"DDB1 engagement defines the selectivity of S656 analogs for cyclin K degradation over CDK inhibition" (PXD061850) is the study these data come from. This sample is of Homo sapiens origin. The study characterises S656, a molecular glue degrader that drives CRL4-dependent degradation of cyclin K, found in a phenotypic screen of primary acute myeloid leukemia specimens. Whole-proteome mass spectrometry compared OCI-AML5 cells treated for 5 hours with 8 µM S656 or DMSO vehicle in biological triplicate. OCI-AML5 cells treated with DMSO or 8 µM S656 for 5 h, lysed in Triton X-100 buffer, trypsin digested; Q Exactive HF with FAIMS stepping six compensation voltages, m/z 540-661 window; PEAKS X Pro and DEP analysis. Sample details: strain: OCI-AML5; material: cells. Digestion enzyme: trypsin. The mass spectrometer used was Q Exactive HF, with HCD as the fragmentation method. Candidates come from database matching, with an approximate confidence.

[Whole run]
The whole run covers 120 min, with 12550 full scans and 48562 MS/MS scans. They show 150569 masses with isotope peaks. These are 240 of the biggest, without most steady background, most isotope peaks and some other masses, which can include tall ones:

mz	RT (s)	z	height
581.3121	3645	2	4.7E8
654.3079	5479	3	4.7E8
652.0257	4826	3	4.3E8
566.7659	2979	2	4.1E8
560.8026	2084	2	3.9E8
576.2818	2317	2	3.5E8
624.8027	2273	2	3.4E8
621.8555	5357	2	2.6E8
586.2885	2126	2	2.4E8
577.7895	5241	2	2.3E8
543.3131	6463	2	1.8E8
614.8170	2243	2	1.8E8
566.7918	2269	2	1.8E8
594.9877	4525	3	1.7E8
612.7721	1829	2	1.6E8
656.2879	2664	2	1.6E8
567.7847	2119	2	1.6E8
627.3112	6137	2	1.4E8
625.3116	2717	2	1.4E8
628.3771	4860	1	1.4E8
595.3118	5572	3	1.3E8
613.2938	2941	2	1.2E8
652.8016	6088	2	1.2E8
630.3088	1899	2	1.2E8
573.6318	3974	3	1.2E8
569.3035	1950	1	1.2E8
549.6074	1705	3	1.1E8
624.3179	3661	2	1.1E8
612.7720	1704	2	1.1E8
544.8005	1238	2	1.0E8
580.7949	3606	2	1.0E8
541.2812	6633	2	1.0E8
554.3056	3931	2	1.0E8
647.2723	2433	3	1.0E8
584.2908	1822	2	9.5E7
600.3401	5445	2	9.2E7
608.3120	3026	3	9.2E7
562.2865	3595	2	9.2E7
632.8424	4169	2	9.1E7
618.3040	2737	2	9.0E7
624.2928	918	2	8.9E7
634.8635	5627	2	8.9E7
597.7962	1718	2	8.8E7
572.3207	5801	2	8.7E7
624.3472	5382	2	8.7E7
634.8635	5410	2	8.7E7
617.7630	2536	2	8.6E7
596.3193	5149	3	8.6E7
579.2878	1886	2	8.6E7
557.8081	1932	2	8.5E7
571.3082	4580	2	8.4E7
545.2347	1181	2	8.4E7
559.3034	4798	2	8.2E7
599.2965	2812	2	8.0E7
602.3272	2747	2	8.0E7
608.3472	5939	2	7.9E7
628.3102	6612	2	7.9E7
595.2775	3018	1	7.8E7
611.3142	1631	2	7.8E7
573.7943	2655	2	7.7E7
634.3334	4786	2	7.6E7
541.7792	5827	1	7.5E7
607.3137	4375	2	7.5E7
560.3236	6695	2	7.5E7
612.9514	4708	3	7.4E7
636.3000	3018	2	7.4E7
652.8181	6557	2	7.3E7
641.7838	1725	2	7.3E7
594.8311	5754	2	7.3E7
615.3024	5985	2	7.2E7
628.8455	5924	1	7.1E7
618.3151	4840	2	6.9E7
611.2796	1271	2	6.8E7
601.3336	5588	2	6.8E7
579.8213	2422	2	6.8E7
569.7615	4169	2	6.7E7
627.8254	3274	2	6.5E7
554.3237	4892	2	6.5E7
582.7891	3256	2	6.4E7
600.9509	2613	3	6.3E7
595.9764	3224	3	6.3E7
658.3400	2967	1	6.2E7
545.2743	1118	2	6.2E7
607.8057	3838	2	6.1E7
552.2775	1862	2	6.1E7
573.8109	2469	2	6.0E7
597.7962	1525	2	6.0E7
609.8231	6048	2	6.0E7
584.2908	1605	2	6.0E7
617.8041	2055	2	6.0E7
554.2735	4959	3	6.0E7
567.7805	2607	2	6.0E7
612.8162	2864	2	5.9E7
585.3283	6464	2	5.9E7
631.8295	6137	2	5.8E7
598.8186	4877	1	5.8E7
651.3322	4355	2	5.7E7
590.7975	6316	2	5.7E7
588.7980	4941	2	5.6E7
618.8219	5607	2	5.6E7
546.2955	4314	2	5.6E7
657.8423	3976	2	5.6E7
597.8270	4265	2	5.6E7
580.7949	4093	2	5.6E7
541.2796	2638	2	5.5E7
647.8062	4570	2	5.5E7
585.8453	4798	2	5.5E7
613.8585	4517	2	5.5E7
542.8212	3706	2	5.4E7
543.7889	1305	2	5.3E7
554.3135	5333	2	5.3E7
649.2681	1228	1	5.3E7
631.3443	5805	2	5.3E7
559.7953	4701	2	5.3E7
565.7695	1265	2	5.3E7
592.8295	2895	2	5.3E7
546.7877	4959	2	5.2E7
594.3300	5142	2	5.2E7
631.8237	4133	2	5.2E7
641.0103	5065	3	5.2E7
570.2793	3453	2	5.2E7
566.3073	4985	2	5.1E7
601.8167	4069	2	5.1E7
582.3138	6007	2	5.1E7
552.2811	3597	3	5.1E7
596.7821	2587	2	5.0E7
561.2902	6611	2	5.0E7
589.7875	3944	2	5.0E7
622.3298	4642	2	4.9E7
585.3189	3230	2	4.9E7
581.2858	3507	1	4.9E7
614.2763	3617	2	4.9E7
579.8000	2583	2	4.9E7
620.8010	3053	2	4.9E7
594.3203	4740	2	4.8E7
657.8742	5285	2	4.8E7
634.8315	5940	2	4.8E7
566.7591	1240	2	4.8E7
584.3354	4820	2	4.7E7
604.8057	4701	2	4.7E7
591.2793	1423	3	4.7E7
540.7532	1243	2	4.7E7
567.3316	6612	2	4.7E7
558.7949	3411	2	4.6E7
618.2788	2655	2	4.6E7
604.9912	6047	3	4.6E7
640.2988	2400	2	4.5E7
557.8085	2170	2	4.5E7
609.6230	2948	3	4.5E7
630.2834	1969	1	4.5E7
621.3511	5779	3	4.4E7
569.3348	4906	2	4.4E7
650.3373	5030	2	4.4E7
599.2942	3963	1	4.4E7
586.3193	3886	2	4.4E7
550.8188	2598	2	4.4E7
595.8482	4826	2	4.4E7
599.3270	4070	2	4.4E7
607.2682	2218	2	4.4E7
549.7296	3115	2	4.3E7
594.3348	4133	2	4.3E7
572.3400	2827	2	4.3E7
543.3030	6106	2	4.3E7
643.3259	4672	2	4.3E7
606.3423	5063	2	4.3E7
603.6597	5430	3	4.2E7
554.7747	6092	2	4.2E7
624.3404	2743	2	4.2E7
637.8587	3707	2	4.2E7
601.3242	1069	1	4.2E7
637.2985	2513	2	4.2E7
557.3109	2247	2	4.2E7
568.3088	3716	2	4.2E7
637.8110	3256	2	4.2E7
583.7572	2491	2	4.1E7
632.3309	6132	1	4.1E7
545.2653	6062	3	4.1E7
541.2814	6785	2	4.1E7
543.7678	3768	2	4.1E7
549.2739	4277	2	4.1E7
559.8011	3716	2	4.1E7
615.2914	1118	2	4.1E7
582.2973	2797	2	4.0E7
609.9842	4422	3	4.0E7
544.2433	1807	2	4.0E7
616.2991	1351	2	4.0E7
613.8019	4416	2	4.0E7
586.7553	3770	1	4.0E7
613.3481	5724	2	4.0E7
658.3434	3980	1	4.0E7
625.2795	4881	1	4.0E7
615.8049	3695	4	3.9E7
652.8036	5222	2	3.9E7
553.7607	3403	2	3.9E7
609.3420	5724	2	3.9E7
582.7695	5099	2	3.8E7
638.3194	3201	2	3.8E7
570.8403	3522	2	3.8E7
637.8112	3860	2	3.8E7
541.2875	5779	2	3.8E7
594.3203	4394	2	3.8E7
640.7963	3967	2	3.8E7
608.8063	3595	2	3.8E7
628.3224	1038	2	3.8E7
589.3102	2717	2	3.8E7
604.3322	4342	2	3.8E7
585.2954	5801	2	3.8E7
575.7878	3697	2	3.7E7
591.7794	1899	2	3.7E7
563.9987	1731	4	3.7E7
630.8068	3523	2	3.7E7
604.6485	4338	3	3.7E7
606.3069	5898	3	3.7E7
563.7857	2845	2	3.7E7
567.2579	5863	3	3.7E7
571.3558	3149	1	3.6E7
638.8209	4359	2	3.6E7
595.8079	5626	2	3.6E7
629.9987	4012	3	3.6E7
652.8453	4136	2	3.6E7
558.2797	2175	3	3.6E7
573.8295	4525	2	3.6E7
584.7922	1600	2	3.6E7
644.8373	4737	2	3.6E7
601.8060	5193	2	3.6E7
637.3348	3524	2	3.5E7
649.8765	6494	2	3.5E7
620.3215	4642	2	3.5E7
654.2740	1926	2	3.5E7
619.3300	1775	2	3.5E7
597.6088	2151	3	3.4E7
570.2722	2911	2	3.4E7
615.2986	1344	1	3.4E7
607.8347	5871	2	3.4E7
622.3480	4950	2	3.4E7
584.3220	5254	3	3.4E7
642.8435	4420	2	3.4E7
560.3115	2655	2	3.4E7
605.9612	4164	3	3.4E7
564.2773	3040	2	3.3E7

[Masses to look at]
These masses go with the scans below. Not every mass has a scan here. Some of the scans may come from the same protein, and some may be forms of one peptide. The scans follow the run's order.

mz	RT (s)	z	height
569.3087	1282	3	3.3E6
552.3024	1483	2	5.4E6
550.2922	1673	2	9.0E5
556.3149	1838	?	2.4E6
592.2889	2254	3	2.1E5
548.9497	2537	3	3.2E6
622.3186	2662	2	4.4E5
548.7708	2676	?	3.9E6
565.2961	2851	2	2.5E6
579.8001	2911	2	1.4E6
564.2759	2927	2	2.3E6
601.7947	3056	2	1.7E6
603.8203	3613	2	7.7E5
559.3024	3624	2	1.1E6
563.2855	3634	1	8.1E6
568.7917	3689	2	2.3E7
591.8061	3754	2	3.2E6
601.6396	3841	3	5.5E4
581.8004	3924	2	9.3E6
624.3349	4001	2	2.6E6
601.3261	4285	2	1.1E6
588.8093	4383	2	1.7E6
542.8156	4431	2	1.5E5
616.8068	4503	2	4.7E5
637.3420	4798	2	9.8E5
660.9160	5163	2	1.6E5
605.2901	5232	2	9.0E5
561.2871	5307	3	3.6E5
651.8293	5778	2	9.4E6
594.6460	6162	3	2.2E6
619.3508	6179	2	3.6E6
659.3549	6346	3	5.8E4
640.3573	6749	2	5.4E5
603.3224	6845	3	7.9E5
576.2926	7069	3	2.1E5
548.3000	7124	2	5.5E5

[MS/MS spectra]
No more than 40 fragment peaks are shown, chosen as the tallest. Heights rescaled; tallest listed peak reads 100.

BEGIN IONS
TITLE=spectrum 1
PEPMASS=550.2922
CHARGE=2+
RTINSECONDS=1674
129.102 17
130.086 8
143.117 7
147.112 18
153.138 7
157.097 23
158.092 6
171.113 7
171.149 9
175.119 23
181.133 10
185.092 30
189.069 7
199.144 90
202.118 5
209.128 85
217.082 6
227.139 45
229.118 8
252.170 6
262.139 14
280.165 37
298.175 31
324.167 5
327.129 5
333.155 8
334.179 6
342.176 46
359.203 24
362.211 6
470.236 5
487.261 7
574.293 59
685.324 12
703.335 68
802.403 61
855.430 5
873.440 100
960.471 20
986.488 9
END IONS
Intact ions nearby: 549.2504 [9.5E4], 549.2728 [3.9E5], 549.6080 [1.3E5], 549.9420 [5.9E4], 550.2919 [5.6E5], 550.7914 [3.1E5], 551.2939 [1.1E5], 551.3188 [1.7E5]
First choice: (+26)-ISAVESQPSR
Estimated probability: 0.85
Not ruled out: -
Protein: Protein PRRC2C (PRRC2C, Q9Y520)
Matched peaks:
| m/z | ion |
|---|---|
| 143.117 | int AV-CO |
| 157.097 | int PS-CO |
| 158.092 | y1-NH3 |
| 171.113 | int AV |
| 175.119 | y1 |
| 185.092 | int PS |
| 199.144 | a2 |
| 209.128 | b2-H2O |
| 217.082 | int ES |
| 227.139 | b2 |
| 229.118 | int VE |
| 280.165 | b3-H2O |
| 298.175 | b3 |
| 342.176 | y3-NH3 |
| 359.203 | y3 |
| 470.236 | y4-NH3 |
| 487.261 | y4 |
| 574.293 | y5 |
| 685.324 | y6-H2O |
| 703.335 | y6 |
| 802.403 | y7 |
| 855.430 | y8-H2O |
| 873.440 | y8 |
| 960.471 | y9 |

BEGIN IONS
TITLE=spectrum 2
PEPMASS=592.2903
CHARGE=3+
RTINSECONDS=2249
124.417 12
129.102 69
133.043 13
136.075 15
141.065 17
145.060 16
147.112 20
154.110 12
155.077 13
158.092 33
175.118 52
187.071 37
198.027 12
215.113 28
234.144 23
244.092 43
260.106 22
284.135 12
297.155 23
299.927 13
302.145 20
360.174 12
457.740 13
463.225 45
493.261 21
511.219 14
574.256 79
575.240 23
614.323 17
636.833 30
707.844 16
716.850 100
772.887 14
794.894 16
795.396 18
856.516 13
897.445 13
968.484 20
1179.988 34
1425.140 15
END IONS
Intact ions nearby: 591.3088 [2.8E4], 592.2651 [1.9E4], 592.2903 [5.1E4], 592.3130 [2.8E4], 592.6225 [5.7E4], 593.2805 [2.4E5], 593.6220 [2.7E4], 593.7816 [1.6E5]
First choice: ADGVC(cam)STVAGSRPENVR
Estimated probability: 0.99
Not ruled out: -
Protein: Tyrosine-protein phosphatase non-receptor type 18 (PTPN18, Q99952)
Matched peaks:
| m/z | ion |
|---|---|
| 133.043 | imm. C(cam) |
| 145.060 | int GS |
| 158.092 | y1-NH3 |
| 175.118 | y1 |
| 187.071 | b2 |
| 244.092 | b3 |
| 260.106 | int VC(cam) |
| 457.740 | y8²⁺ |
| 493.261 | y9²⁺ |
| 614.323 | y5 |
| 636.833 | y12²⁺ |
| 707.844 | y13-H2O²⁺ |
| 716.850 | y13²⁺ |
| 794.894 | y15²⁺ |
| 795.396 | y15²⁺+i |
| 897.445 | y8-NH3 |
| 968.484 | y9-NH3 |

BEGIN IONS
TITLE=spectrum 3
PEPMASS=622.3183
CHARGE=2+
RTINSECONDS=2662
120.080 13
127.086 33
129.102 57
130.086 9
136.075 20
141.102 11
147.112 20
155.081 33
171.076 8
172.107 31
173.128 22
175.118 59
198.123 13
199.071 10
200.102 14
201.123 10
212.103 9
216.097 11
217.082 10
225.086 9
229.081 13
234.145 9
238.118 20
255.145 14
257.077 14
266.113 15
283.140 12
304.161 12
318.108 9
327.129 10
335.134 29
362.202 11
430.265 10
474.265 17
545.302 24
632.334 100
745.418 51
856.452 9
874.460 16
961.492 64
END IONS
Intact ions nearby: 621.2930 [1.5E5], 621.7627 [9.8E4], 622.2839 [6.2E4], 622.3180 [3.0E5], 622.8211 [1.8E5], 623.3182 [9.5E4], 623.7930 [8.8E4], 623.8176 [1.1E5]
First choice: (+26)-QQSEISAAVER
Estimated probability: 0.90
Not ruled out: -
Protein: Protein PRRC2C (PRRC2C, Q9Y520)
Matched peaks:
| m/z | ion |
|---|---|
| 127.086 | a1 |
| 155.081 | b1 |
| 173.128 | int IS-CO |
| 175.118 | y1 |
| 199.071 | int SE-H2O |
| 201.123 | int IS |
| 216.097 | int QS |
| 217.082 | int SE |
| 255.145 | a2 |
| 266.113 | b2-NH3 |
| 283.140 | b2 |
| 304.161 | y2 |
| 474.265 | y4 |
| 545.302 | y5 |
| 632.334 | y6 |
| 745.418 | y7 |
| 856.452 | y8-H2O |
| 874.460 | y8 |
| 961.492 | y9 |

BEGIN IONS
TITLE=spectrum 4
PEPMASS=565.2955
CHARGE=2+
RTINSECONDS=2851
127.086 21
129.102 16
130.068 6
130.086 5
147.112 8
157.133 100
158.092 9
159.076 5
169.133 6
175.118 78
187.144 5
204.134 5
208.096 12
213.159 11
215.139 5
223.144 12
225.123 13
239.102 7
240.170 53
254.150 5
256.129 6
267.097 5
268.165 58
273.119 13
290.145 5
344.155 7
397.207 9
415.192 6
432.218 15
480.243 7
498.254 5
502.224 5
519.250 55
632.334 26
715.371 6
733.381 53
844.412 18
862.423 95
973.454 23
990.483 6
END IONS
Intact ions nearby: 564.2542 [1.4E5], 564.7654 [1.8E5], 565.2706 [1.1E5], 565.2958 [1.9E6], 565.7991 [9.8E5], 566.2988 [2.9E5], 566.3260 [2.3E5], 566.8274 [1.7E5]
First choice: (+26)-LQETLSAADR
Estimated probability: 0.90
Not ruled out: -
Protein: DNA-dependent protein kinase catalytic subunit (PRKDC, P78527)
Matched peaks:
| m/z | ion |
|---|---|
| 158.092 | y1-NH3 |
| 159.076 | int SA |
| 175.118 | y1 |
| 187.144 | int TL-CO |
| 215.139 | int TL |
| 240.170 | a2 |
| 268.165 | b2 |
| 273.119 | y2-NH3 |
| 290.145 | y2 |
| 344.155 | y3-NH3 |
| 397.207 | b3 |
| 415.192 | y4-NH3 |
| 432.218 | y4 |
| 480.243 | b4-H2O |
| 498.254 | b4 |
| 502.224 | y5-NH3 |
| 519.250 | y5 |
| 632.334 | y6 |
| 715.371 | y7-H2O |
| 733.381 | y7 |
| 844.412 | y8-H2O |
| 862.423 | y8 |
| 973.454 | y9-NH3 |
| 990.483 | y9 |

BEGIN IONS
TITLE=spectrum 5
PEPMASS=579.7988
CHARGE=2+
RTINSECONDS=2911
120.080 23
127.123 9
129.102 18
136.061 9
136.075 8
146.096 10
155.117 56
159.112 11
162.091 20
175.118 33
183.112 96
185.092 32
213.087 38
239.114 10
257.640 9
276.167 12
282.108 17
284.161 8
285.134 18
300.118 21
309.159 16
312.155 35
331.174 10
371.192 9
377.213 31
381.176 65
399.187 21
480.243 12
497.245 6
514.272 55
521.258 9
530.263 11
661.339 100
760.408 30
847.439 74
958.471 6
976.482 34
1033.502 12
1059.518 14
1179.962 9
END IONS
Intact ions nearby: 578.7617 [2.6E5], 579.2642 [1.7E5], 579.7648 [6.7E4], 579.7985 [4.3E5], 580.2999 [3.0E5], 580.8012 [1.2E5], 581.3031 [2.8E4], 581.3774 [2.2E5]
First choice: (+26)-VGESVFHTTR
Estimated probability: 0.80
Not ruled out: -
Protein: NADH dehydrogenase [ubiquinone] 1 alpha subcomplex subunit 13 (NDUFA13, Q9P0J0), if the peptide is right
Matched peaks:
| m/z | ion |
|---|---|
| 120.080 | imm. F |
| 155.117 | a2 |
| 175.118 | y1 |
| 183.112 | b2 |
| 239.114 | int HT |
| 276.167 | y2 |
| 284.161 | a3 |
| 285.134 | int FH |
| 312.155 | b3 |
| 331.174 | y5²⁺ |
| 371.192 | a4 |
| 377.213 | y3 |
| 381.176 | b4-H2O |
| 399.187 | b4 |
| 480.243 | b5-H2O |
| 497.245 | y4-NH3 |
| 514.272 | y4 |
| 661.339 | y5 |
| 760.408 | y6 |
| 847.439 | y7 |
| 958.471 | y8-H2O |
| 976.482 | y8 |
| 1033.502 | y9 |

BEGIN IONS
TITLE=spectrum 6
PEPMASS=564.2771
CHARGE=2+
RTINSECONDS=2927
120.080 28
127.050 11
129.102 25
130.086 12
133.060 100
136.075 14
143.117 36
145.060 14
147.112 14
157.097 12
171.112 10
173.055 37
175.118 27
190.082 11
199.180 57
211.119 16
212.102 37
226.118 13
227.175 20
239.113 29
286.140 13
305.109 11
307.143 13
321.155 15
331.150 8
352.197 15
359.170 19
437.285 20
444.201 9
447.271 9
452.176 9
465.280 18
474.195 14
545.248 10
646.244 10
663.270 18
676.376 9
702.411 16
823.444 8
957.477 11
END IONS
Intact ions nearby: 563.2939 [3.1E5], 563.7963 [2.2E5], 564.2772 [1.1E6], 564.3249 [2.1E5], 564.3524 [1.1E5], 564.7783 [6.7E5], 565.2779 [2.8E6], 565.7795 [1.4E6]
First choice: no peptide assigned

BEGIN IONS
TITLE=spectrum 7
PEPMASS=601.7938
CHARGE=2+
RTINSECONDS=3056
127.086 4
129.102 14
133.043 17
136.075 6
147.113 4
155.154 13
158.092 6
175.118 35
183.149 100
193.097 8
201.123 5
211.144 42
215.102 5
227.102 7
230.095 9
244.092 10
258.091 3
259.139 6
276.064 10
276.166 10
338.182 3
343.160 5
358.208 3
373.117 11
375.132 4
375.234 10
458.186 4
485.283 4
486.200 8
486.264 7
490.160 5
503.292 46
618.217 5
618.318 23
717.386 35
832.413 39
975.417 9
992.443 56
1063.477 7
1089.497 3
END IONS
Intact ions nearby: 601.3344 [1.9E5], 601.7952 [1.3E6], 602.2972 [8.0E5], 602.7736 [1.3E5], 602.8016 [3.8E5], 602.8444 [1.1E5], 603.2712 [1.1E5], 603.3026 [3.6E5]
First choice: (+26)-LAC(cam)DVDQVTR
Estimated probability: 0.85
Not ruled out: -
Protein: DNA-dependent protein kinase catalytic subunit (PRKDC, P78527)
Matched peaks:
| m/z | ion |
|---|---|
| 133.043 | imm. C(cam) |
| 158.092 | y1-NH3 |
| 175.118 | y1 |
| 183.149 | a2 |
| 201.123 | int VT |
| 211.144 | b2 |
| 215.102 | int DV |
| 244.092 | int DQ |
| 259.139 | y2-NH3 |
| 276.064 | int C(cam)D |
| 276.166 | y2 |
| 343.160 | int VDQ |
| 358.208 | y3-NH3 |
| 375.132 | int C(cam)DV |
| 375.234 | y3 |
| 458.186 | int DVDQ |
| 485.283 | y4-H2O |
| 486.200 | b4 |
| 486.264 | y4-NH3 |
| 490.160 | int C(cam)DVD |
| 503.292 | y4 |
| 618.318 | y5 |
| 717.386 | y6 |
| 832.413 | y7 |
| 975.417 | y8-NH3 |
| 992.443 | y8 |
| 1063.477 | y9 |

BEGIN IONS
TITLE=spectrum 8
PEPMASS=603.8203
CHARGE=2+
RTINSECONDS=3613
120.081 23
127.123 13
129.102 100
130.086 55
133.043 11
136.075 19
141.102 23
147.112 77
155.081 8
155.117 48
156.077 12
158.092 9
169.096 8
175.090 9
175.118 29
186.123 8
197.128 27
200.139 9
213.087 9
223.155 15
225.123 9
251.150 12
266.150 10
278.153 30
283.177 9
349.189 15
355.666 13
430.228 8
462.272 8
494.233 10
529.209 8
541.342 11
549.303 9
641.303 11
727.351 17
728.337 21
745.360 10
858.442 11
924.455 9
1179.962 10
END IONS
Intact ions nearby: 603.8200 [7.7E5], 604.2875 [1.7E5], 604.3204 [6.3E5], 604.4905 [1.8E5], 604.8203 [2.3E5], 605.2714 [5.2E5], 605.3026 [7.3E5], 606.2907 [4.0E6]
First choice: (+26)-KQNNFSLAMK
Estimated probability: 0.90
Not ruled out: -
Protein: DNA-dependent protein kinase catalytic subunit (PRKDC, P78527)
Matched peaks:
| m/z | ion |
|---|---|
| 120.081 | imm. F |
| 127.123 | a1 |
| 129.102 | y1-H2O |
| 130.086 | y1-NH3 |
| 147.112 | y1 |
| 155.117 | b1 |
| 266.150 | b2-NH3 |
| 278.153 | y2 |
| 283.177 | b2 |
| 349.189 | y3 |
| 462.272 | y4 |
| 494.233 | b4-NH3 |
| 549.303 | y5 |
| 641.303 | b5-NH3 |
| 727.351 | b6-H2O |
| 728.337 | b6-NH3 |
| 745.360 | b6 |
| 858.442 | b7 |
| 924.455 | y8 |

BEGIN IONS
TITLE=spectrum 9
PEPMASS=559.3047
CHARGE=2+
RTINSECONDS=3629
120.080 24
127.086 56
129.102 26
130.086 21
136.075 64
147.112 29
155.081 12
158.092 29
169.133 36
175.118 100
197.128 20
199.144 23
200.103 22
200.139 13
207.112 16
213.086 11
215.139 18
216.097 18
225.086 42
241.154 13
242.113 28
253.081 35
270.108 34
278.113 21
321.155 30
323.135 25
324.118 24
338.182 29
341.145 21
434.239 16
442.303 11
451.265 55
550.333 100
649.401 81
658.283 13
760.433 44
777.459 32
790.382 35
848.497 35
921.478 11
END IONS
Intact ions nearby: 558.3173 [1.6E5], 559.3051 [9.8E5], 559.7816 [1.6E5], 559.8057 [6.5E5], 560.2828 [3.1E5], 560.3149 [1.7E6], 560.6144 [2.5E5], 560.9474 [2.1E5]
First choice: (+26)-QDAQVVLYR
Estimated probability: 0.85
Not ruled out: -
Protein: DNA-dependent protein kinase catalytic subunit (PRKDC, P78527)
Matched peaks:
| m/z | ion |
|---|---|
| 127.086 | a1 |
| 136.075 | imm. Y |
| 155.081 | b1 |
| 158.092 | y1-NH3 |
| 175.118 | y1 |
| 199.144 | int VV |
| 200.103 | int AQ |
| 242.113 | a2 |
| 253.081 | b2-NH3 |
| 270.108 | b2 |
| 321.155 | y2-NH3 |
| 323.135 | b3-H2O |
| 324.118 | b3-NH3 |
| 338.182 | y2 |
| 341.145 | b3 |
| 434.239 | y3-NH3 |
| 451.265 | y3 |
| 550.333 | y4 |
| 649.401 | y5 |
| 760.433 | y6-NH3 |
| 777.459 | y6 |
| 848.497 | y7 |

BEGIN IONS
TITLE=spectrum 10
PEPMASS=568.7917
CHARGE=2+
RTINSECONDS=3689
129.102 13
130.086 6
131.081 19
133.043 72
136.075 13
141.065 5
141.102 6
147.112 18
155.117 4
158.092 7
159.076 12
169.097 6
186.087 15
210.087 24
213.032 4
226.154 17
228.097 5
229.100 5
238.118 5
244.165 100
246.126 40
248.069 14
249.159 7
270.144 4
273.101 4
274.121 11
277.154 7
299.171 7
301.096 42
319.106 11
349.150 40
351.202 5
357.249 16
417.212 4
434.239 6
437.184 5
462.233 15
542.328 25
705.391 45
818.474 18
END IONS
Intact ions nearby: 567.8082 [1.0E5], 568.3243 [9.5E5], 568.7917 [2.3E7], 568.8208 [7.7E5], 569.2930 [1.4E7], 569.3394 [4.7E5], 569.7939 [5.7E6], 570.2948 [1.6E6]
First choice: ASC(cam)LYGQLPK
Estimated probability: 0.99
Not ruled out: -
Protein: Glutathione S-transferase P (GSTP1, P09211)
Matched peaks:
| m/z | ion |
|---|---|
| 129.102 | y1-H2O |
| 130.086 | y1-NH3 |
| 131.081 | a2 |
| 133.043 | imm. C(cam) |
| 136.075 | imm. Y |
| 141.065 | b2-H2O |
| 147.112 | y1 |
| 158.092 | int GQ-CO |
| 159.076 | b2 |
| 186.087 | int GQ |
| 226.154 | y2-H2O |
| 244.165 | y2 |
| 246.126 | int C(cam)L-CO |
| 248.069 | int SC(cam) |
| 249.159 | int LY-CO |
| 274.121 | int C(cam)L |
| 277.154 | int LY |
| 299.171 | int GQL |
| 301.096 | b3-H2O |
| 319.106 | b3 |
| 349.150 | int YGQ |
| 357.249 | y3 |
| 437.184 | int C(cam)LY |
| 462.233 | int LYGQ |
| 542.328 | y5 |
| 705.391 | y6 |
| 818.474 | y7 |

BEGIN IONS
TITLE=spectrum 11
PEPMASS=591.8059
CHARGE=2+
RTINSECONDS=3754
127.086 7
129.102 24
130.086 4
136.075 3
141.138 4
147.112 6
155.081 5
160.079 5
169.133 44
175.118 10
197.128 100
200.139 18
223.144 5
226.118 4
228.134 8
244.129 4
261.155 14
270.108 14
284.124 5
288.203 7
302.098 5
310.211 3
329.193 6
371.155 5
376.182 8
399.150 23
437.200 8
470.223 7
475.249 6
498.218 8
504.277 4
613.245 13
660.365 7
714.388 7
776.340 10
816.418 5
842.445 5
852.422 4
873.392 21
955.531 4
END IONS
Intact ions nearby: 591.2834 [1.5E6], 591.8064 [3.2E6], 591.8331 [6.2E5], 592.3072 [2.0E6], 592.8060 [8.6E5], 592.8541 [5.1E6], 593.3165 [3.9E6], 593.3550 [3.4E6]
First choice: (+26)-LGLPGDEVDNK
Estimated probability: 0.85
Not ruled out: -
Protein: DNA-dependent protein kinase catalytic subunit (PRKDC, P78527)
Matched peaks:
| m/z | ion |
|---|---|
| 127.086 | int PG-CO |
| 129.102 | y1-H2O |
| 130.086 | y1-NH3 |
| 147.112 | y1 |
| 155.081 | int PG |
| 169.133 | a2 |
| 197.128 | b2 |
| 244.129 | y2-NH3 |
| 261.155 | y2 |
| 270.108 | int PGD |
| 302.098 | int GDE |
| 310.211 | b3 |
| 376.182 | y3 |
| 399.150 | int PGDE |
| 437.200 | y8²⁺ |
| 475.249 | y4 |
| 498.218 | int PGDEV |
| 613.245 | int PGDEVD |
| 776.340 | y7 |
| 873.392 | y8 |

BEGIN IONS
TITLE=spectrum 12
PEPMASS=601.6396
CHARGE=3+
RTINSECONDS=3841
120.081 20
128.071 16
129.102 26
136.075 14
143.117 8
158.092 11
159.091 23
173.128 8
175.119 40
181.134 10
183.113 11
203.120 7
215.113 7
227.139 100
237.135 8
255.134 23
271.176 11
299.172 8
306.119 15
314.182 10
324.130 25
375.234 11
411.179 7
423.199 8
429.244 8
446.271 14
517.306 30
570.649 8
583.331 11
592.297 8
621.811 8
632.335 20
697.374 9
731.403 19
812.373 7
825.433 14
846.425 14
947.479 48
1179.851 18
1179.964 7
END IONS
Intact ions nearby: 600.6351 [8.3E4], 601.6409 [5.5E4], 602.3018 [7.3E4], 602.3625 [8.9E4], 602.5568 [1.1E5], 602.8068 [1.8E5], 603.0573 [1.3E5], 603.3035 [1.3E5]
First choice: GEHVALANWQNHASLR
Estimated probability: 0.99
Not ruled out: -
Protein: Translation initiation factor eIF2B subunit delta (EIF2B4, Q9UI10)
Matched peaks:
| m/z | ion |
|---|---|
| 158.092 | y1-NH3 |
| 159.091 | imm. W |
| 175.119 | y1 |
| 271.176 | y2-NH3 |
| 299.172 | int LAN |
| 306.119 | b3-H2O |
| 324.130 | b3 |
| 375.234 | y3 |
| 423.199 | b4 |
| 429.244 | y4-NH3 |
| 446.271 | y4 |
| 583.331 | y5 |
| 697.374 | y6 |
| 825.433 | y7 |

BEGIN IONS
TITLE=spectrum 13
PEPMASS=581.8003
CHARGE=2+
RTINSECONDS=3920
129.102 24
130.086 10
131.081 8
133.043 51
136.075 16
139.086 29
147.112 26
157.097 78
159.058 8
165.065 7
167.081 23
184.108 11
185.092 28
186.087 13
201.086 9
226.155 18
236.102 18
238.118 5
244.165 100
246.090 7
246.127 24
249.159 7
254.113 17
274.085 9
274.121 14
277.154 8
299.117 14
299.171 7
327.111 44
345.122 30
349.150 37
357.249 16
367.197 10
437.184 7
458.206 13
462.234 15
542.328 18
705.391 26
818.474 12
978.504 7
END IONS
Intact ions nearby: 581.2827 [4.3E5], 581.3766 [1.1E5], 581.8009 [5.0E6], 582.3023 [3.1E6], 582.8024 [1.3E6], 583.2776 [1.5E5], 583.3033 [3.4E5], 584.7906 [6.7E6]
Relative to scan 10, the neutral mass is about 26.02 Da heavier. The peaks in common include that scan's y1, y2, y3, y5, y6 and y7. Moved by the same mass: scan 10's b2 to 185.092, b3 to 345.122.
First choice: (+26)-ASC(cam)LYGQLPK
Estimated probability: 0.90
Not ruled out: -
Protein: Glutathione S-transferase P (GSTP1, P09211)
Matched peaks:
| m/z | ion |
|---|---|
| 129.102 | y1-H2O |
| 130.086 | y1-NH3 |
| 133.043 | imm. C(cam) |
| 136.075 | imm. Y |
| 147.112 | y1 |
| 157.097 | a2 |
| 167.081 | b2-H2O |
| 185.092 | b2 |
| 186.087 | int GQ |
| 226.155 | y2-H2O |
| 244.165 | y2 |
| 246.127 | int C(cam)L-CO |
| 249.159 | int LY-CO |
| 274.121 | int C(cam)L |
| 277.154 | int LY |
| 299.171 | int GQL |
| 327.111 | b3-H2O |
| 345.122 | b3 |
| 349.150 | int YGQ |
| 357.249 | y3 |
| 437.184 | int C(cam)LY |
| 458.206 | b4 |
| 462.234 | int LYGQ |
| 542.328 | y5 |
| 705.391 | y6 |
| 818.474 | y7 |
| 978.504 | y8 |

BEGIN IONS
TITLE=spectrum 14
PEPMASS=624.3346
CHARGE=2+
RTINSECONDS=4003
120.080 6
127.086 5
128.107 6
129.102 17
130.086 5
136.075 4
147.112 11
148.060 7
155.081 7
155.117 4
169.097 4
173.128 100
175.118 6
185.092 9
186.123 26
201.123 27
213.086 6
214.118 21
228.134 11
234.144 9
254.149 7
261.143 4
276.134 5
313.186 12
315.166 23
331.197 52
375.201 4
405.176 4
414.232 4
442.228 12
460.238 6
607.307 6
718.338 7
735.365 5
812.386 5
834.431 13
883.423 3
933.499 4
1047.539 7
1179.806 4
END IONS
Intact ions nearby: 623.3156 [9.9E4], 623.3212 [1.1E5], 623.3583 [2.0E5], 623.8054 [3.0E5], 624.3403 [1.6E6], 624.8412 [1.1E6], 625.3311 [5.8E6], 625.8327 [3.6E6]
First choice: TVNVVQFEPSK
Estimated probability: 0.99
Not ruled out: -
Protein: Glycine--tRNA ligase (GARS1, P41250)
Matched peaks:
| m/z | ion |
|---|---|
| 120.080 | imm. F |
| 129.102 | y1-H2O |
| 130.086 | y1-NH3 |
| 147.112 | y1 |
| 173.128 | a2 |
| 185.092 | int PS |
| 186.123 | int VN-CO |
| 201.123 | b2 |
| 214.118 | int VN |
| 228.134 | int VQ |
| 234.144 | y2 |
| 276.134 | int QF |
| 313.186 | y3-H2O |
| 315.166 | b3 |
| 331.197 | y3 |
| 375.201 | int VQF |
| 405.176 | int QFE |
| 414.232 | b4 |
| 442.228 | y4-H2O |
| 460.238 | y4 |
| 607.307 | y5 |
| 718.338 | y6-NH3 |
| 735.365 | y6 |
| 834.431 | y7 |
| 933.499 | y8 |
| 1047.539 | y9 |

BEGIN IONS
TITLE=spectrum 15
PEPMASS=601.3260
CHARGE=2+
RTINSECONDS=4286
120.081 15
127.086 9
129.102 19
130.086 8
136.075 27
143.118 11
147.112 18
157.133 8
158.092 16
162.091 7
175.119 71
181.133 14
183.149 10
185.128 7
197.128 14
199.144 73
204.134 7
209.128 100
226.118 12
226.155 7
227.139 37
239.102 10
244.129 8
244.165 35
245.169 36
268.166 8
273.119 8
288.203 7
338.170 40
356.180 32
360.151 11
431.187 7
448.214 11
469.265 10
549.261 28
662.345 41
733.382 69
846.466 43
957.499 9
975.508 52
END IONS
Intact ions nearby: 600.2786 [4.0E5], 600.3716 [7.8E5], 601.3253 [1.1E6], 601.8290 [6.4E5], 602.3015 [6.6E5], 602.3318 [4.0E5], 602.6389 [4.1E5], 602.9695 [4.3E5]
First choice: (+26)-VTELALTASDR
Estimated probability: 0.85
Not ruled out: -
Protein: DNA-dependent protein kinase catalytic subunit (PRKDC, P78527)
Matched peaks:
| m/z | ion |
|---|---|
| 157.133 | int LA-CO |
| 158.092 | y1-NH3 |
| 175.119 | y1 |
| 185.128 | int LA |
| 199.144 | a2 |
| 209.128 | b2-H2O |
| 227.139 | b2 |
| 273.119 | y2-NH3 |
| 338.170 | b3-H2O |
| 356.180 | b3 |
| 360.151 | y3-NH3 |
| 431.187 | y4-NH3 |
| 448.214 | y4 |
| 469.265 | b4 |
| 549.261 | y5 |
| 662.345 | y6 |
| 733.382 | y7 |
| 846.466 | y8 |
| 957.499 | y9-H2O |
| 975.508 | y9 |

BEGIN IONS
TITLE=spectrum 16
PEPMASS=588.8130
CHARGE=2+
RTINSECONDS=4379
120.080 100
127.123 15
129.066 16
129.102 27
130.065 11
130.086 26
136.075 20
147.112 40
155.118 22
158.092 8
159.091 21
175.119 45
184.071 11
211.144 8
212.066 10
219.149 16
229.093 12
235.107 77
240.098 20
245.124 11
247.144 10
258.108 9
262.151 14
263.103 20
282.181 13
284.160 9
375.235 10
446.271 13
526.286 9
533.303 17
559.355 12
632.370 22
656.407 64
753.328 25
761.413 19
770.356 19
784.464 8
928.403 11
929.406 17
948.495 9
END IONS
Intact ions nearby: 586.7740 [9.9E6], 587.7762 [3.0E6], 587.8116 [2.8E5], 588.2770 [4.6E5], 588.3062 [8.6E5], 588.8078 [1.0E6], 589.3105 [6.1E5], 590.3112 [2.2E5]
First choice: (+26)-KELEEDFIK
Estimated probability: 0.70
Not ruled out: -
Protein: Coactosin-like protein (COTL1, Q14019), if the peptide is right
Matched peaks:
| m/z | ion |
|---|---|
| 120.080 | imm. F |
| 127.123 | a1 |
| 129.102 | y1-H2O |
| 130.086 | y1-NH3 |
| 147.112 | y1 |
| 155.118 | b1 |
| 284.160 | b2 |
| 526.286 | b4 |
| 753.328 | b6-NH3 |
| 770.356 | b6 |

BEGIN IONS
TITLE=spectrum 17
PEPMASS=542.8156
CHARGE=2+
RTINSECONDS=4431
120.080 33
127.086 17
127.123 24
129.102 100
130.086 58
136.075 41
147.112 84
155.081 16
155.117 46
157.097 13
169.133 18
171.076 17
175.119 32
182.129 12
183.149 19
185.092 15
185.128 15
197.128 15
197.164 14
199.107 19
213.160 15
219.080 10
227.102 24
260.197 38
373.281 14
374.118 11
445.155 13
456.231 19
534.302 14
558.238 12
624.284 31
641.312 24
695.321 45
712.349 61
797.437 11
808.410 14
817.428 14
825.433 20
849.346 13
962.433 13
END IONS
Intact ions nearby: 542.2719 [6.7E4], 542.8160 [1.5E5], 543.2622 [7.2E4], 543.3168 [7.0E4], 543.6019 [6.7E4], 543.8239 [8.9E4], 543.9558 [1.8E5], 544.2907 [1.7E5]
First choice: (+26)-KLDEEALLK
Estimated probability: 0.85
Not ruled out: -
Protein: U4/U6.U5 tri-snRNP-associated protein 1 (SART1, O43290)
Matched peaks:
| m/z | ion |
|---|---|
| 127.123 | a1 |
| 129.102 | y1-H2O |
| 130.086 | y1-NH3 |
| 147.112 | y1 |
| 155.117 | b1 |
| 185.128 | int AL |
| 260.197 | y2 |
| 373.281 | y3 |
| 374.118 | int DEE |
| 445.155 | int DEEA |
| 534.302 | prec-NH3²⁺ |
| 624.284 | b5-NH3 |
| 641.312 | b5 |
| 695.321 | b6-NH3 |
| 712.349 | b6 |
| 797.437 | a7 |
| 808.410 | b7-NH3 |
| 817.428 | y7 |
| 825.433 | b7 |

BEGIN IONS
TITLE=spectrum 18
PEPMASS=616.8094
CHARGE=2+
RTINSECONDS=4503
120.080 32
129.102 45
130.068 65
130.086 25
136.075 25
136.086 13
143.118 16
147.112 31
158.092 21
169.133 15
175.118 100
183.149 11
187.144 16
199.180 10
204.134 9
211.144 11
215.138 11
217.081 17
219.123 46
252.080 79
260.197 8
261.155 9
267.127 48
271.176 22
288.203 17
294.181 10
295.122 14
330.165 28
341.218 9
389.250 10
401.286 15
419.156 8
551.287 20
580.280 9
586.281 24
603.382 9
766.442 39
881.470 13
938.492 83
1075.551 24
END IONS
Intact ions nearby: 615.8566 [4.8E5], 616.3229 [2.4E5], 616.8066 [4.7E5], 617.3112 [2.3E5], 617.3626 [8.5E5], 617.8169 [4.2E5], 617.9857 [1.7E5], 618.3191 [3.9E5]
First choice: (+26)-MHGDYTLTLR
Estimated probability: 0.85
Not ruled out: -
Protein: Phosphatidylinositol 3-kinase regulatory subunit alpha (PIK3R1, P27986)
Matched peaks:
| m/z | ion |
|---|---|
| 130.068 | a1 |
| 136.075 | imm. Y |
| 158.092 | y1-NH3 |
| 175.118 | y1 |
| 187.144 | int TL-CO |
| 215.138 | int TL |
| 267.127 | a2 |
| 271.176 | y2-NH3 |
| 288.203 | y2 |
| 295.122 | b2 |
| 389.250 | y3 |
| 603.382 | y5 |
| 766.442 | y6 |
| 881.470 | y7 |
| 938.492 | y8 |
| 1075.551 | y9 |

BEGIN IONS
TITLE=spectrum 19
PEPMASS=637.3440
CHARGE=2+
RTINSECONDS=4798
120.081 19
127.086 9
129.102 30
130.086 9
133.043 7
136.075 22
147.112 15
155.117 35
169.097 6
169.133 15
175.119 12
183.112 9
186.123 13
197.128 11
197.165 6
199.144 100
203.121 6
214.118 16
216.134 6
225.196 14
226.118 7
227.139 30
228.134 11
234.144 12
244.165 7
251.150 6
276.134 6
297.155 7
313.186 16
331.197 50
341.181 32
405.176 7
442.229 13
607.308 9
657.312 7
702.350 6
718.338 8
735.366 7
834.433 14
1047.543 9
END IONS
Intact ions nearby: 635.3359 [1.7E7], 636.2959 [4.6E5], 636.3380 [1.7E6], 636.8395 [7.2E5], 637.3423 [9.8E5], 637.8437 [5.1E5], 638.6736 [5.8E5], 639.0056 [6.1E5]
Relative to scan 14, the neutral mass is about 26.02 Da heavier. The peaks in common include scan 14's y1, y2, y3, y5, y6, y7 and y9. Shifted by that mass: scan 14's b2 to 227.139, b3 to 341.181.
First choice: (+26)-TVNVVQFEPSK
Estimated probability: 0.85
Not ruled out: -
Protein: Glycine--tRNA ligase (GARS1, P41250)
Matched peaks:
| m/z | ion |
|---|---|
| 120.081 | imm. F |
| 129.102 | y1-H2O |
| 130.086 | y1-NH3 |
| 147.112 | y1 |
| 186.123 | int VN-CO |
| 199.144 | a2 |
| 214.118 | int VN |
| 216.134 | y2-H2O |
| 227.139 | b2 |
| 228.134 | int VQ |
| 234.144 | y2 |
| 276.134 | int QF |
| 313.186 | a3 |
| 331.197 | y3 |
| 341.181 | b3 |
| 405.176 | int QFE |
| 442.229 | y4-H2O |
| 607.308 | y5 |
| 718.338 | y6-NH3 |
| 735.366 | y6 |
| 834.433 | y7 |
| 1047.543 | y9 |

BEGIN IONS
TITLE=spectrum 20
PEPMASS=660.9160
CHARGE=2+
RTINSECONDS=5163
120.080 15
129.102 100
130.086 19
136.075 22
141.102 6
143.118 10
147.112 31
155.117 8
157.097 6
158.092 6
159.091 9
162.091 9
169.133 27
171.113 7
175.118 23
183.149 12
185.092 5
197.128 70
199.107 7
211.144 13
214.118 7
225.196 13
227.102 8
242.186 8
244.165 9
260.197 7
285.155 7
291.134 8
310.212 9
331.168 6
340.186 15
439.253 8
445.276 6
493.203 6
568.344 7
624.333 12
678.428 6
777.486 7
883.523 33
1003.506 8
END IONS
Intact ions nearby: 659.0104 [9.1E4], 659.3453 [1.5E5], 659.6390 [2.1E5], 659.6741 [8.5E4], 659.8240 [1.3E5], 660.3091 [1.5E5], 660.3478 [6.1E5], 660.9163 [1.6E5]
First choice: (+26)-LGLKPLEVNAIK
Estimated probability: 0.85
Not ruled out: -
Protein: U4/U6.U5 tri-snRNP-associated protein 1 (SART1, O43290)
Matched peaks:
| m/z | ion |
|---|---|
| 129.102 | y1-H2O |
| 130.086 | y1-NH3 |
| 147.112 | y1 |
| 169.133 | a2 |
| 197.128 | b2 |
| 242.186 | y2-H2O |
| 260.197 | y2 |
| 285.155 | int VNA |
| 310.212 | b3 |
| 340.186 | int PLE |
| 439.253 | int PLEV |
| 445.276 | y4 |
| 624.333 | int PLEVNA |
| 777.486 | b7 |
| 883.523 | y8 |

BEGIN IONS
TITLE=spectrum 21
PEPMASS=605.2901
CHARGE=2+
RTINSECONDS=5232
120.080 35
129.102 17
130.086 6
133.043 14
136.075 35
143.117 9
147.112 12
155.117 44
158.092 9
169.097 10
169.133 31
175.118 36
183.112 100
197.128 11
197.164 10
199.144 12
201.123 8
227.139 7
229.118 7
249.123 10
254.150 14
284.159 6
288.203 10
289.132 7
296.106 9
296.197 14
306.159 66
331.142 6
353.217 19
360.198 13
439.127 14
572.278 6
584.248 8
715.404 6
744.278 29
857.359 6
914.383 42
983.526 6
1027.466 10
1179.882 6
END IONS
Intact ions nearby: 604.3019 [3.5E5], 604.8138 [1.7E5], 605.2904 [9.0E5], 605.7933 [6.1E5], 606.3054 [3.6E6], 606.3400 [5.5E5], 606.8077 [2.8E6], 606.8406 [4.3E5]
First choice: (+26)-VGLGIC(cam)YDMR
Estimated probability: 0.90
Not ruled out: -
Protein: Omega-amidase NIT2 (NIT2, Q9NQR4)
Matched peaks:
| m/z | ion |
|---|---|
| 133.043 | imm. C(cam) |
| 136.075 | imm. Y |
| 155.117 | a2 |
| 158.092 | y1-NH3 |
| 175.118 | y1 |
| 183.112 | b2 |
| 289.132 | y2-NH3 |
| 296.197 | b3 |
| 306.159 | y2 |
| 331.142 | int GIC(cam) |
| 353.217 | b4 |
| 439.127 | int C(cam)YD |
| 584.248 | y4 |
| 744.278 | y5 |
| 857.359 | y6 |
| 914.383 | y7 |
| 1027.466 | y8 |

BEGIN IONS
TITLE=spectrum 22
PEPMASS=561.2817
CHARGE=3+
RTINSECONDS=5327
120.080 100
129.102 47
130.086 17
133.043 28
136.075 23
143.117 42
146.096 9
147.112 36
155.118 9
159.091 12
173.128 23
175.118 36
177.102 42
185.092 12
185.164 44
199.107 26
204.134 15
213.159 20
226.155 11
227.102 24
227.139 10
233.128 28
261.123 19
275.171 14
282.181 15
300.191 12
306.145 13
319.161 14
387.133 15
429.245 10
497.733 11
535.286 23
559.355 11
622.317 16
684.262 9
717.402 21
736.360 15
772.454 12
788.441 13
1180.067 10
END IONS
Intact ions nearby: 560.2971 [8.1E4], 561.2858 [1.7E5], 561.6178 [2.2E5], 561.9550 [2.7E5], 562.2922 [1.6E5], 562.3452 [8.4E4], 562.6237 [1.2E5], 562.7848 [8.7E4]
First choice: IVSLPEC(cam)FNSPYGAK
Estimated probability: 0.99
Not ruled out: -
Protein: Omega-amidase NIT2 (NIT2, Q9NQR4)
Matched peaks:
| m/z | ion |
|---|---|
| 120.080 | imm. F |
| 129.102 | y1-H2O |
| 130.086 | y1-NH3 |
| 133.043 | imm. C(cam) |
| 136.075 | imm. Y |
| 147.112 | y1 |
| 185.164 | a2 |
| 213.159 | b2 |
| 275.171 | y3 |
| 282.181 | b3-H2O |
| 300.191 | b3 |
| 387.133 | int PEC(cam) |
| 535.286 | y5 |
| 622.317 | y6 |
| 736.360 | y7 |

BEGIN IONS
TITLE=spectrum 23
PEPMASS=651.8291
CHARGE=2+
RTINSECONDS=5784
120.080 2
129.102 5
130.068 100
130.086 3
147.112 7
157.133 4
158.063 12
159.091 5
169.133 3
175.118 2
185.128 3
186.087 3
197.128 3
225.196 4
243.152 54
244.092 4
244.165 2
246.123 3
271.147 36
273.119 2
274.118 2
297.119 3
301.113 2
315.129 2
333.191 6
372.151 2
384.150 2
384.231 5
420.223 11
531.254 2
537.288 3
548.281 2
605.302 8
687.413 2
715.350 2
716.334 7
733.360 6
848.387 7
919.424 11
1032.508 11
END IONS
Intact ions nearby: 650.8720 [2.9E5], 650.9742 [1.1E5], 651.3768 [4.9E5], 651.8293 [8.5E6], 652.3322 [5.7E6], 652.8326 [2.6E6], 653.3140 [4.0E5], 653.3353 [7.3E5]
First choice: (+26)-MLLADQGQSWK
Estimated probability: 0.90
Not ruled out: -
Protein: Glutathione S-transferase P (GSTP1, P09211)
Matched peaks:
| m/z | ion |
|---|---|
| 129.102 | y1-H2O |
| 130.068 | a1 |
| 130.086 | y1-NH3 |
| 147.112 | y1 |
| 157.133 | int LA-CO |
| 158.063 | b1 |
| 159.091 | imm. W |
| 185.128 | int LA |
| 186.087 | int QG |
| 243.152 | a2 |
| 244.092 | int DQ |
| 246.123 | int SW-CO |
| 271.147 | b2 |
| 273.119 | int GQS |
| 274.118 | int SW |
| 301.113 | int DQG |
| 315.129 | int ADQ |
| 333.191 | y2 |
| 372.151 | int ADQG |
| 384.231 | b3 |
| 420.223 | y3 |
| 531.254 | y4-NH3 |
| 548.281 | y4 |
| 605.302 | y5 |
| 715.350 | y6-H2O |
| 716.334 | y6-NH3 |
| 733.360 | y6 |
| 848.387 | y7 |
| 919.424 | y8 |
| 1032.508 | y9 |

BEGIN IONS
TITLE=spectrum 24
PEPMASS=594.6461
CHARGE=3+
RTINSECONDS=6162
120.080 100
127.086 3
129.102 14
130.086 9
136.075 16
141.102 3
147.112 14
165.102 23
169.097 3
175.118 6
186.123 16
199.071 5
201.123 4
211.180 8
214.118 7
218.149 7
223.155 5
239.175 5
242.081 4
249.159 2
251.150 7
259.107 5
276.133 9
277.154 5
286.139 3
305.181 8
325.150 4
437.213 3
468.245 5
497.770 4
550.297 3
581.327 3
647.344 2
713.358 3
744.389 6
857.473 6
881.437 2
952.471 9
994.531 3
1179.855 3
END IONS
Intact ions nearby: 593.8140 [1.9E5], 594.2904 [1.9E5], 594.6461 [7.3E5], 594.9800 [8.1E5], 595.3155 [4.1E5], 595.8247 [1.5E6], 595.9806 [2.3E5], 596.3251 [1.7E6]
First choice: FQNVADLHLYLYSAK
Estimated probability: 0.99
Not ruled out: -
Protein: Glycine--tRNA ligase (GARS1, P41250)
Matched peaks:
| m/z | ion |
|---|---|
| 120.080 | imm. F |
| 129.102 | y1-H2O |
| 130.086 | y1-NH3 |
| 136.075 | imm. Y |
| 147.112 | y1 |
| 186.123 | int NV-CO |
| 201.123 | y2-NH3 |
| 214.118 | int NV |
| 218.149 | y2 |
| 223.155 | int LH-CO |
| 249.159 | int LY-CO |
| 251.150 | int LH |
| 259.107 | b2-NH3 |
| 276.133 | b2 |
| 277.154 | int LY |
| 286.139 | int VAD |
| 305.181 | y3 |
| 437.213 | int ADLH |
| 468.245 | y4 |
| 497.770 | y8²⁺ |
| 581.327 | y5 |
| 647.344 | y11²⁺ |
| 744.389 | y6 |
| 857.473 | y7 |
| 994.531 | y8 |

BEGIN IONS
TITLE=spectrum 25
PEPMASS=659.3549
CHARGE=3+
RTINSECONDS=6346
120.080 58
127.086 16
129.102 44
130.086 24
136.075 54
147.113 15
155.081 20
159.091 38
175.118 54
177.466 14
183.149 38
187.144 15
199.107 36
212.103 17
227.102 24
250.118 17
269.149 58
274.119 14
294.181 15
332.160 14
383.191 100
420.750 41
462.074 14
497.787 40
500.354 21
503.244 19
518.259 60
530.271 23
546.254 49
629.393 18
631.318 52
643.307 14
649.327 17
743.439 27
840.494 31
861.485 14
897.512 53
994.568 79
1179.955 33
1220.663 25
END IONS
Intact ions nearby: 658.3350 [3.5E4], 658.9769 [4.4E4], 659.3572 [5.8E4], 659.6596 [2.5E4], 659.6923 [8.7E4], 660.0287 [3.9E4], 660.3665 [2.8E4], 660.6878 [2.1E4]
First choice: (+26)-LENYPIPEPGPNEVLLR
Estimated probability: 0.90
Not ruled out: -
Protein: Sorbitol dehydrogenase (SORD, Q00796)
Matched peaks:
| m/z | ion |
|---|---|
| 127.086 | int PG-CO |
| 136.075 | imm. Y |
| 155.081 | int PG |
| 175.118 | y1 |
| 199.107 | int PE-CO |
| 212.103 | int PN |
| 227.102 | int PE |
| 269.149 | b2 |
| 383.191 | b3 |
| 420.750 | y7²⁺ |
| 497.787 | y9²⁺ |
| 500.354 | y4 |
| 518.259 | a4 |
| 546.254 | b4 |
| 629.393 | y5 |
| 643.307 | b5 |
| 743.439 | y6 |
| 840.494 | y7 |
| 897.512 | y8 |
| 994.568 | y9 |
| 1220.663 | y11 |

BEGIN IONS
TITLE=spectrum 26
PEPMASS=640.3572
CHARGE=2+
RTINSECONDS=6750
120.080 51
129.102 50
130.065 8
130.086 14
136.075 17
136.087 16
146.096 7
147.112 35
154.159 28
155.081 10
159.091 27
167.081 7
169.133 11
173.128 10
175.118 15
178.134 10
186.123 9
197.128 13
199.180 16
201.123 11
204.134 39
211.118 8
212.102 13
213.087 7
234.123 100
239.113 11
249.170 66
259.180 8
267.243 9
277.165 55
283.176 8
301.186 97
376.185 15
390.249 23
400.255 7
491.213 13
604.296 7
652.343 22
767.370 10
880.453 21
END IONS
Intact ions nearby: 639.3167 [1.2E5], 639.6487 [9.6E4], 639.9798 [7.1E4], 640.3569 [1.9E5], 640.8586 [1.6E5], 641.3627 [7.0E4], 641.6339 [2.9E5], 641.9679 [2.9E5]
First choice: (+26)-IHLFDIDVPGK
Estimated probability: 0.90
Not ruled out: -
Protein: Omega-amidase NIT2 (NIT2, Q9NQR4)
Matched peaks:
| m/z | ion |
|---|---|
| 120.080 | imm. F |
| 129.102 | y1-H2O |
| 130.086 | y1-NH3 |
| 147.112 | y1 |
| 155.081 | int PG |
| 169.133 | int VP-CO |
| 186.123 | y2-H2O |
| 197.128 | int VP |
| 204.134 | y2 |
| 249.170 | a2 |
| 277.165 | b2 |
| 283.176 | y3-H2O |
| 301.186 | y3 |
| 376.185 | int LFD |
| 390.249 | b3 |
| 400.255 | y4 |
| 491.213 | int FDID |
| 652.343 | b5 |
| 880.453 | b7 |

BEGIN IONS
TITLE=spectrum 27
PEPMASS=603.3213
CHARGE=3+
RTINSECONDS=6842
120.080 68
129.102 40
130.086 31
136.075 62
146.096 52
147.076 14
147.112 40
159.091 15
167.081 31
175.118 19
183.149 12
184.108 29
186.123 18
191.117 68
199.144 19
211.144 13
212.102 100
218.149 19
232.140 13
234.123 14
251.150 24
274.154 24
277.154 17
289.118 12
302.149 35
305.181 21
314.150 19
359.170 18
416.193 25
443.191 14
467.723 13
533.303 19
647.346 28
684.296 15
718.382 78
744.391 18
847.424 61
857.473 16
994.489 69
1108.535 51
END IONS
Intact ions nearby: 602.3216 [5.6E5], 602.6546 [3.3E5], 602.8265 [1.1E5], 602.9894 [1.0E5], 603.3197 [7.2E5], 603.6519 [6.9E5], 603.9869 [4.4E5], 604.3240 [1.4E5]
Against scan 24, this peptide measures about 26.03 Da heavier. The peaks in common include scan 24's y1, y2, y3, y6, y7 and y11²⁺.
First choice: (+26)-FQNVADLHLYLYSAK
Estimated probability: 0.90
Not ruled out: -
Protein: Glycine--tRNA ligase (GARS1, P41250)
Matched peaks:
| m/z | ion |
|---|---|
| 120.080 | imm. F |
| 129.102 | y1-H2O |
| 130.086 | y1-NH3 |
| 136.075 | imm. Y |
| 146.096 | a1 |
| 147.112 | y1 |
| 218.149 | y2 |
| 274.154 | a2 |
| 302.149 | b2 |
| 305.181 | y3 |
| 416.193 | b3 |
| 467.723 | b8-NH3²⁺ |
| 647.346 | y11²⁺ |
| 684.296 | b6-NH3 |
| 744.391 | y6 |
| 857.473 | y7 |

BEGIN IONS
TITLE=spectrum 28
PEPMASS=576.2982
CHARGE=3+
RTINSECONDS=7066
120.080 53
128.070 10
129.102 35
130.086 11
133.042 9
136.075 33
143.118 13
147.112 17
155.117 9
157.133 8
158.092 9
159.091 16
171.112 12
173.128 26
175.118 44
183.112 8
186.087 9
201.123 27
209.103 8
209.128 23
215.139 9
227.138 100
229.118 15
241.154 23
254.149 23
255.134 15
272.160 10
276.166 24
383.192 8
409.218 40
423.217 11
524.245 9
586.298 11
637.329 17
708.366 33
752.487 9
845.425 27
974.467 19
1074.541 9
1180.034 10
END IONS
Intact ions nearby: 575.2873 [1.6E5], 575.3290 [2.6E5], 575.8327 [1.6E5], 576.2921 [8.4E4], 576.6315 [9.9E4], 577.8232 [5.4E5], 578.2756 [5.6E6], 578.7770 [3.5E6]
First choice: (+26)-DLQGLTVEHAIDSFR
Estimated probability: 0.85
Not ruled out: -
Protein: U4/U6.U5 tri-snRNP-associated protein 1 (SART1, O43290)
Matched peaks:
| m/z | ion |
|---|---|
| 120.080 | imm. F |
| 143.118 | int GL-CO |
| 158.092 | y1-NH3 |
| 171.112 | int GL |
| 173.128 | int TV-CO |
| 175.118 | y1 |
| 183.112 | int TV-H2O |
| 186.087 | int QG |
| 201.123 | int TV |
| 209.103 | int HA |
| 215.139 | int LT |
| 227.138 | a2 |
| 229.118 | int VE |
| 254.149 | int GLT-H2O |
| 255.134 | b2 |
| 272.160 | int GLT |
| 383.192 | b3 |
| 409.218 | y3 |
| 423.217 | y7²⁺ |
| 524.245 | y4 |
| 637.329 | y5 |
| 708.366 | y6 |
| 845.425 | y7 |
| 974.467 | y8 |

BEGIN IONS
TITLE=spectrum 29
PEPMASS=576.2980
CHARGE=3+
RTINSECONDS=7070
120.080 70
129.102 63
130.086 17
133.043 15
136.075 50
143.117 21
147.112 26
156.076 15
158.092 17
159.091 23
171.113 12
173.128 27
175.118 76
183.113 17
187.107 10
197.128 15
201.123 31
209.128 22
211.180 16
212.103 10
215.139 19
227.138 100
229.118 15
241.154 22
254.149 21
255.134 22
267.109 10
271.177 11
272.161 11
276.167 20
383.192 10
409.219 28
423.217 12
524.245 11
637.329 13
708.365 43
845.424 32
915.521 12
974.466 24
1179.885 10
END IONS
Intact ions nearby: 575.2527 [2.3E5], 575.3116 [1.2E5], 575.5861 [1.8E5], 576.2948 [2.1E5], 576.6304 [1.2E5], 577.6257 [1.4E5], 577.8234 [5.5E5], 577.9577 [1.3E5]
Same precursor as scan 28 and at about the same time. Recurring here: scan 28's y1, y3, y4, y5, y6, y7, y7²⁺ and y8.
First choice: (+26)-DLQGLTVEHAIDSFR
Estimated probability: 0.85
Not ruled out: -
Protein: U4/U6.U5 tri-snRNP-associated protein 1 (SART1, O43290)
Matched peaks:
| m/z | ion |
|---|---|
| 120.080 | imm. F |
| 143.117 | int GL-CO |
| 158.092 | y1-NH3 |
| 171.113 | int GL |
| 173.128 | int TV-CO |
| 175.118 | y1 |
| 183.113 | int TV-H2O |
| 197.128 | int LT-H2O |
| 201.123 | int TV |
| 215.139 | int LT |
| 227.138 | a2 |
| 229.118 | int VE |
| 254.149 | int GLT-H2O |
| 255.134 | b2 |
| 267.109 | int EH |
| 272.161 | int GLT |
| 383.192 | b3 |
| 409.219 | y3 |
| 423.217 | y7²⁺ |
| 524.245 | y4 |
| 637.329 | y5 |
| 708.365 | y6 |
| 845.424 | y7 |
| 974.466 | y8 |

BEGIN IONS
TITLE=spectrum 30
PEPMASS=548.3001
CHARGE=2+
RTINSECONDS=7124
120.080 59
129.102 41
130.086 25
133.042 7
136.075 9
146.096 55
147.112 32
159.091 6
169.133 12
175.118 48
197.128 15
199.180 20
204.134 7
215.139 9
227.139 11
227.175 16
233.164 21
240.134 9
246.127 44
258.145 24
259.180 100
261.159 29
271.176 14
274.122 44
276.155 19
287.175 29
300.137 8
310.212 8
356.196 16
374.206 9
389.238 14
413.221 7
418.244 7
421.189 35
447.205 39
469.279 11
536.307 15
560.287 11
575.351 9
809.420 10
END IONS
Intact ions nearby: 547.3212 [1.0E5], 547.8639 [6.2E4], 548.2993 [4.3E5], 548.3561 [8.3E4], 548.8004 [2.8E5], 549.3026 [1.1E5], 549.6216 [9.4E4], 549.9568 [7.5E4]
First choice: (+26)-FLC(cam)IFLEK
Estimated probability: 0.90
Not ruled out: -
Protein: DNA-dependent protein kinase catalytic subunit (PRKDC, P78527)
Matched peaks:
| m/z | ion |
|---|---|
| 120.080 | imm. F |
| 129.102 | y1-H2O |
| 130.086 | y1-NH3 |
| 133.042 | imm. C(cam) |
| 146.096 | a1 |
| 147.112 | y1 |
| 233.164 | int IF-CO |
| 246.127 | int LC(cam)-CO |
| 258.145 | y2-H2O |
| 259.180 | a2 |
| 261.159 | int IF |
| 274.122 | int LC(cam) |
| 276.155 | y2 |
| 287.175 | b2 |
| 389.238 | y3 |
| 421.189 | int C(cam)IF |
| 447.205 | b3 |
| 536.307 | y4 |
| 560.287 | b4 |
| 809.420 | y6 |

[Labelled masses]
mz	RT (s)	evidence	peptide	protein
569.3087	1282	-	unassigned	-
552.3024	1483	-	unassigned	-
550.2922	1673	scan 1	(+26)-ISAVESQPSR	PRRC2C
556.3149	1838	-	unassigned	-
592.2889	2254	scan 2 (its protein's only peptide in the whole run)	ADGVC(cam)STVAGSRPENVR	PTPN18 (rests on one peptide)
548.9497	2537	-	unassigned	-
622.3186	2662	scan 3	(+26)-QQSEISAAVER	PRRC2C
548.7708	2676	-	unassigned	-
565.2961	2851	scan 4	(+26)-LQETLSAADR	PRKDC
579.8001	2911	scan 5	(+26)-VGESVFHTTR (uncertain)	NDUFA13, if the peptide is right
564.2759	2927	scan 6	unassigned	-
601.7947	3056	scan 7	(+26)-LAC(cam)DVDQVTR	PRKDC
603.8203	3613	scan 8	(+26)-KQNNFSLAMK	PRKDC
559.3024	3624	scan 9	(+26)-QDAQVVLYR	PRKDC
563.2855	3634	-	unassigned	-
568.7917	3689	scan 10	ASC(cam)LYGQLPK	GSTP1
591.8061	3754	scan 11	(+26)-LGLPGDEVDNK	PRKDC
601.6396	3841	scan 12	GEHVALANWQNHASLR	EIF2B4
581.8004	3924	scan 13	(+26)-ASC(cam)LYGQLPK	GSTP1
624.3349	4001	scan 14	TVNVVQFEPSK	GARS1
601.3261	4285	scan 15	(+26)-VTELALTASDR	PRKDC
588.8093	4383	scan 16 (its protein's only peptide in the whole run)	(+26)-KELEEDFIK (uncertain)	COTL1, if the peptide is right (rests on one peptide)
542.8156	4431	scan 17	(+26)-KLDEEALLK	SART1
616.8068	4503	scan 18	(+26)-MHGDYTLTLR	PIK3R1
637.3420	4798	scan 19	(+26)-TVNVVQFEPSK	GARS1
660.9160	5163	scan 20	(+26)-LGLKPLEVNAIK	SART1
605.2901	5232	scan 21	(+26)-VGLGIC(cam)YDMR	NIT2
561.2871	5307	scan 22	IVSLPEC(cam)FNSPYGAK	NIT2
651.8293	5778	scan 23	(+26)-MLLADQGQSWK	GSTP1
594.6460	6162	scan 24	FQNVADLHLYLYSAK	GARS1
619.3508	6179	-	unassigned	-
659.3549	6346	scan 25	(+26)-LENYPIPEPGPNEVLLR	SORD
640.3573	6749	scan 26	(+26)-IHLFDIDVPGK	NIT2
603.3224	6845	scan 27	(+26)-FQNVADLHLYLYSAK	GARS1
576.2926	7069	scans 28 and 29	(+26)-DLQGLTVEHAIDSFR	SART1
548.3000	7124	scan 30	(+26)-FLC(cam)IFLEK	PRKDC

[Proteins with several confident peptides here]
- Scans 1 and 3: 2 peptides of Protein PRRC2C (PRRC2C, Q9Y520). These scans cover residues 451-461 and 912-921 of its 2896 residues.
- Scans 4, 7, 8, 9, 11, 15 and 30: 7 peptides of DNA-dependent protein kinase catalytic subunit (PRKDC, P78527). These scans cover residues 15-24, 88-95, 914-924, 972-981, 2705-2715, 2765-2773 and 3248-3257 of its 4128 residues.
- Scans 10, 13 and 23: 2 peptides of Glutathione S-transferase P (GSTP1, P09211). These scans cover residues 20-30 and 46-55 of its 210 residues.
- Scans 14, 19, 24 and 27: 2 peptides of Glycine--tRNA ligase (GARS1, P41250). These scans cover residues 365-379 and 491-501 of its 739 residues.
- Scans 17, 20, 28 and 29: 3 peptides of U4/U6.U5 tri-snRNP-associated protein 1 (SART1, O43290). These scans cover residues 130-141, 253-267 and 749-757 of its 800 residues.
- Scans 21, 22 and 26: 3 peptides of Omega-amidase NIT2 (NIT2, Q9NQR4). These scans cover residues 38-52, 113-123 and 148-157 of its 276 residues.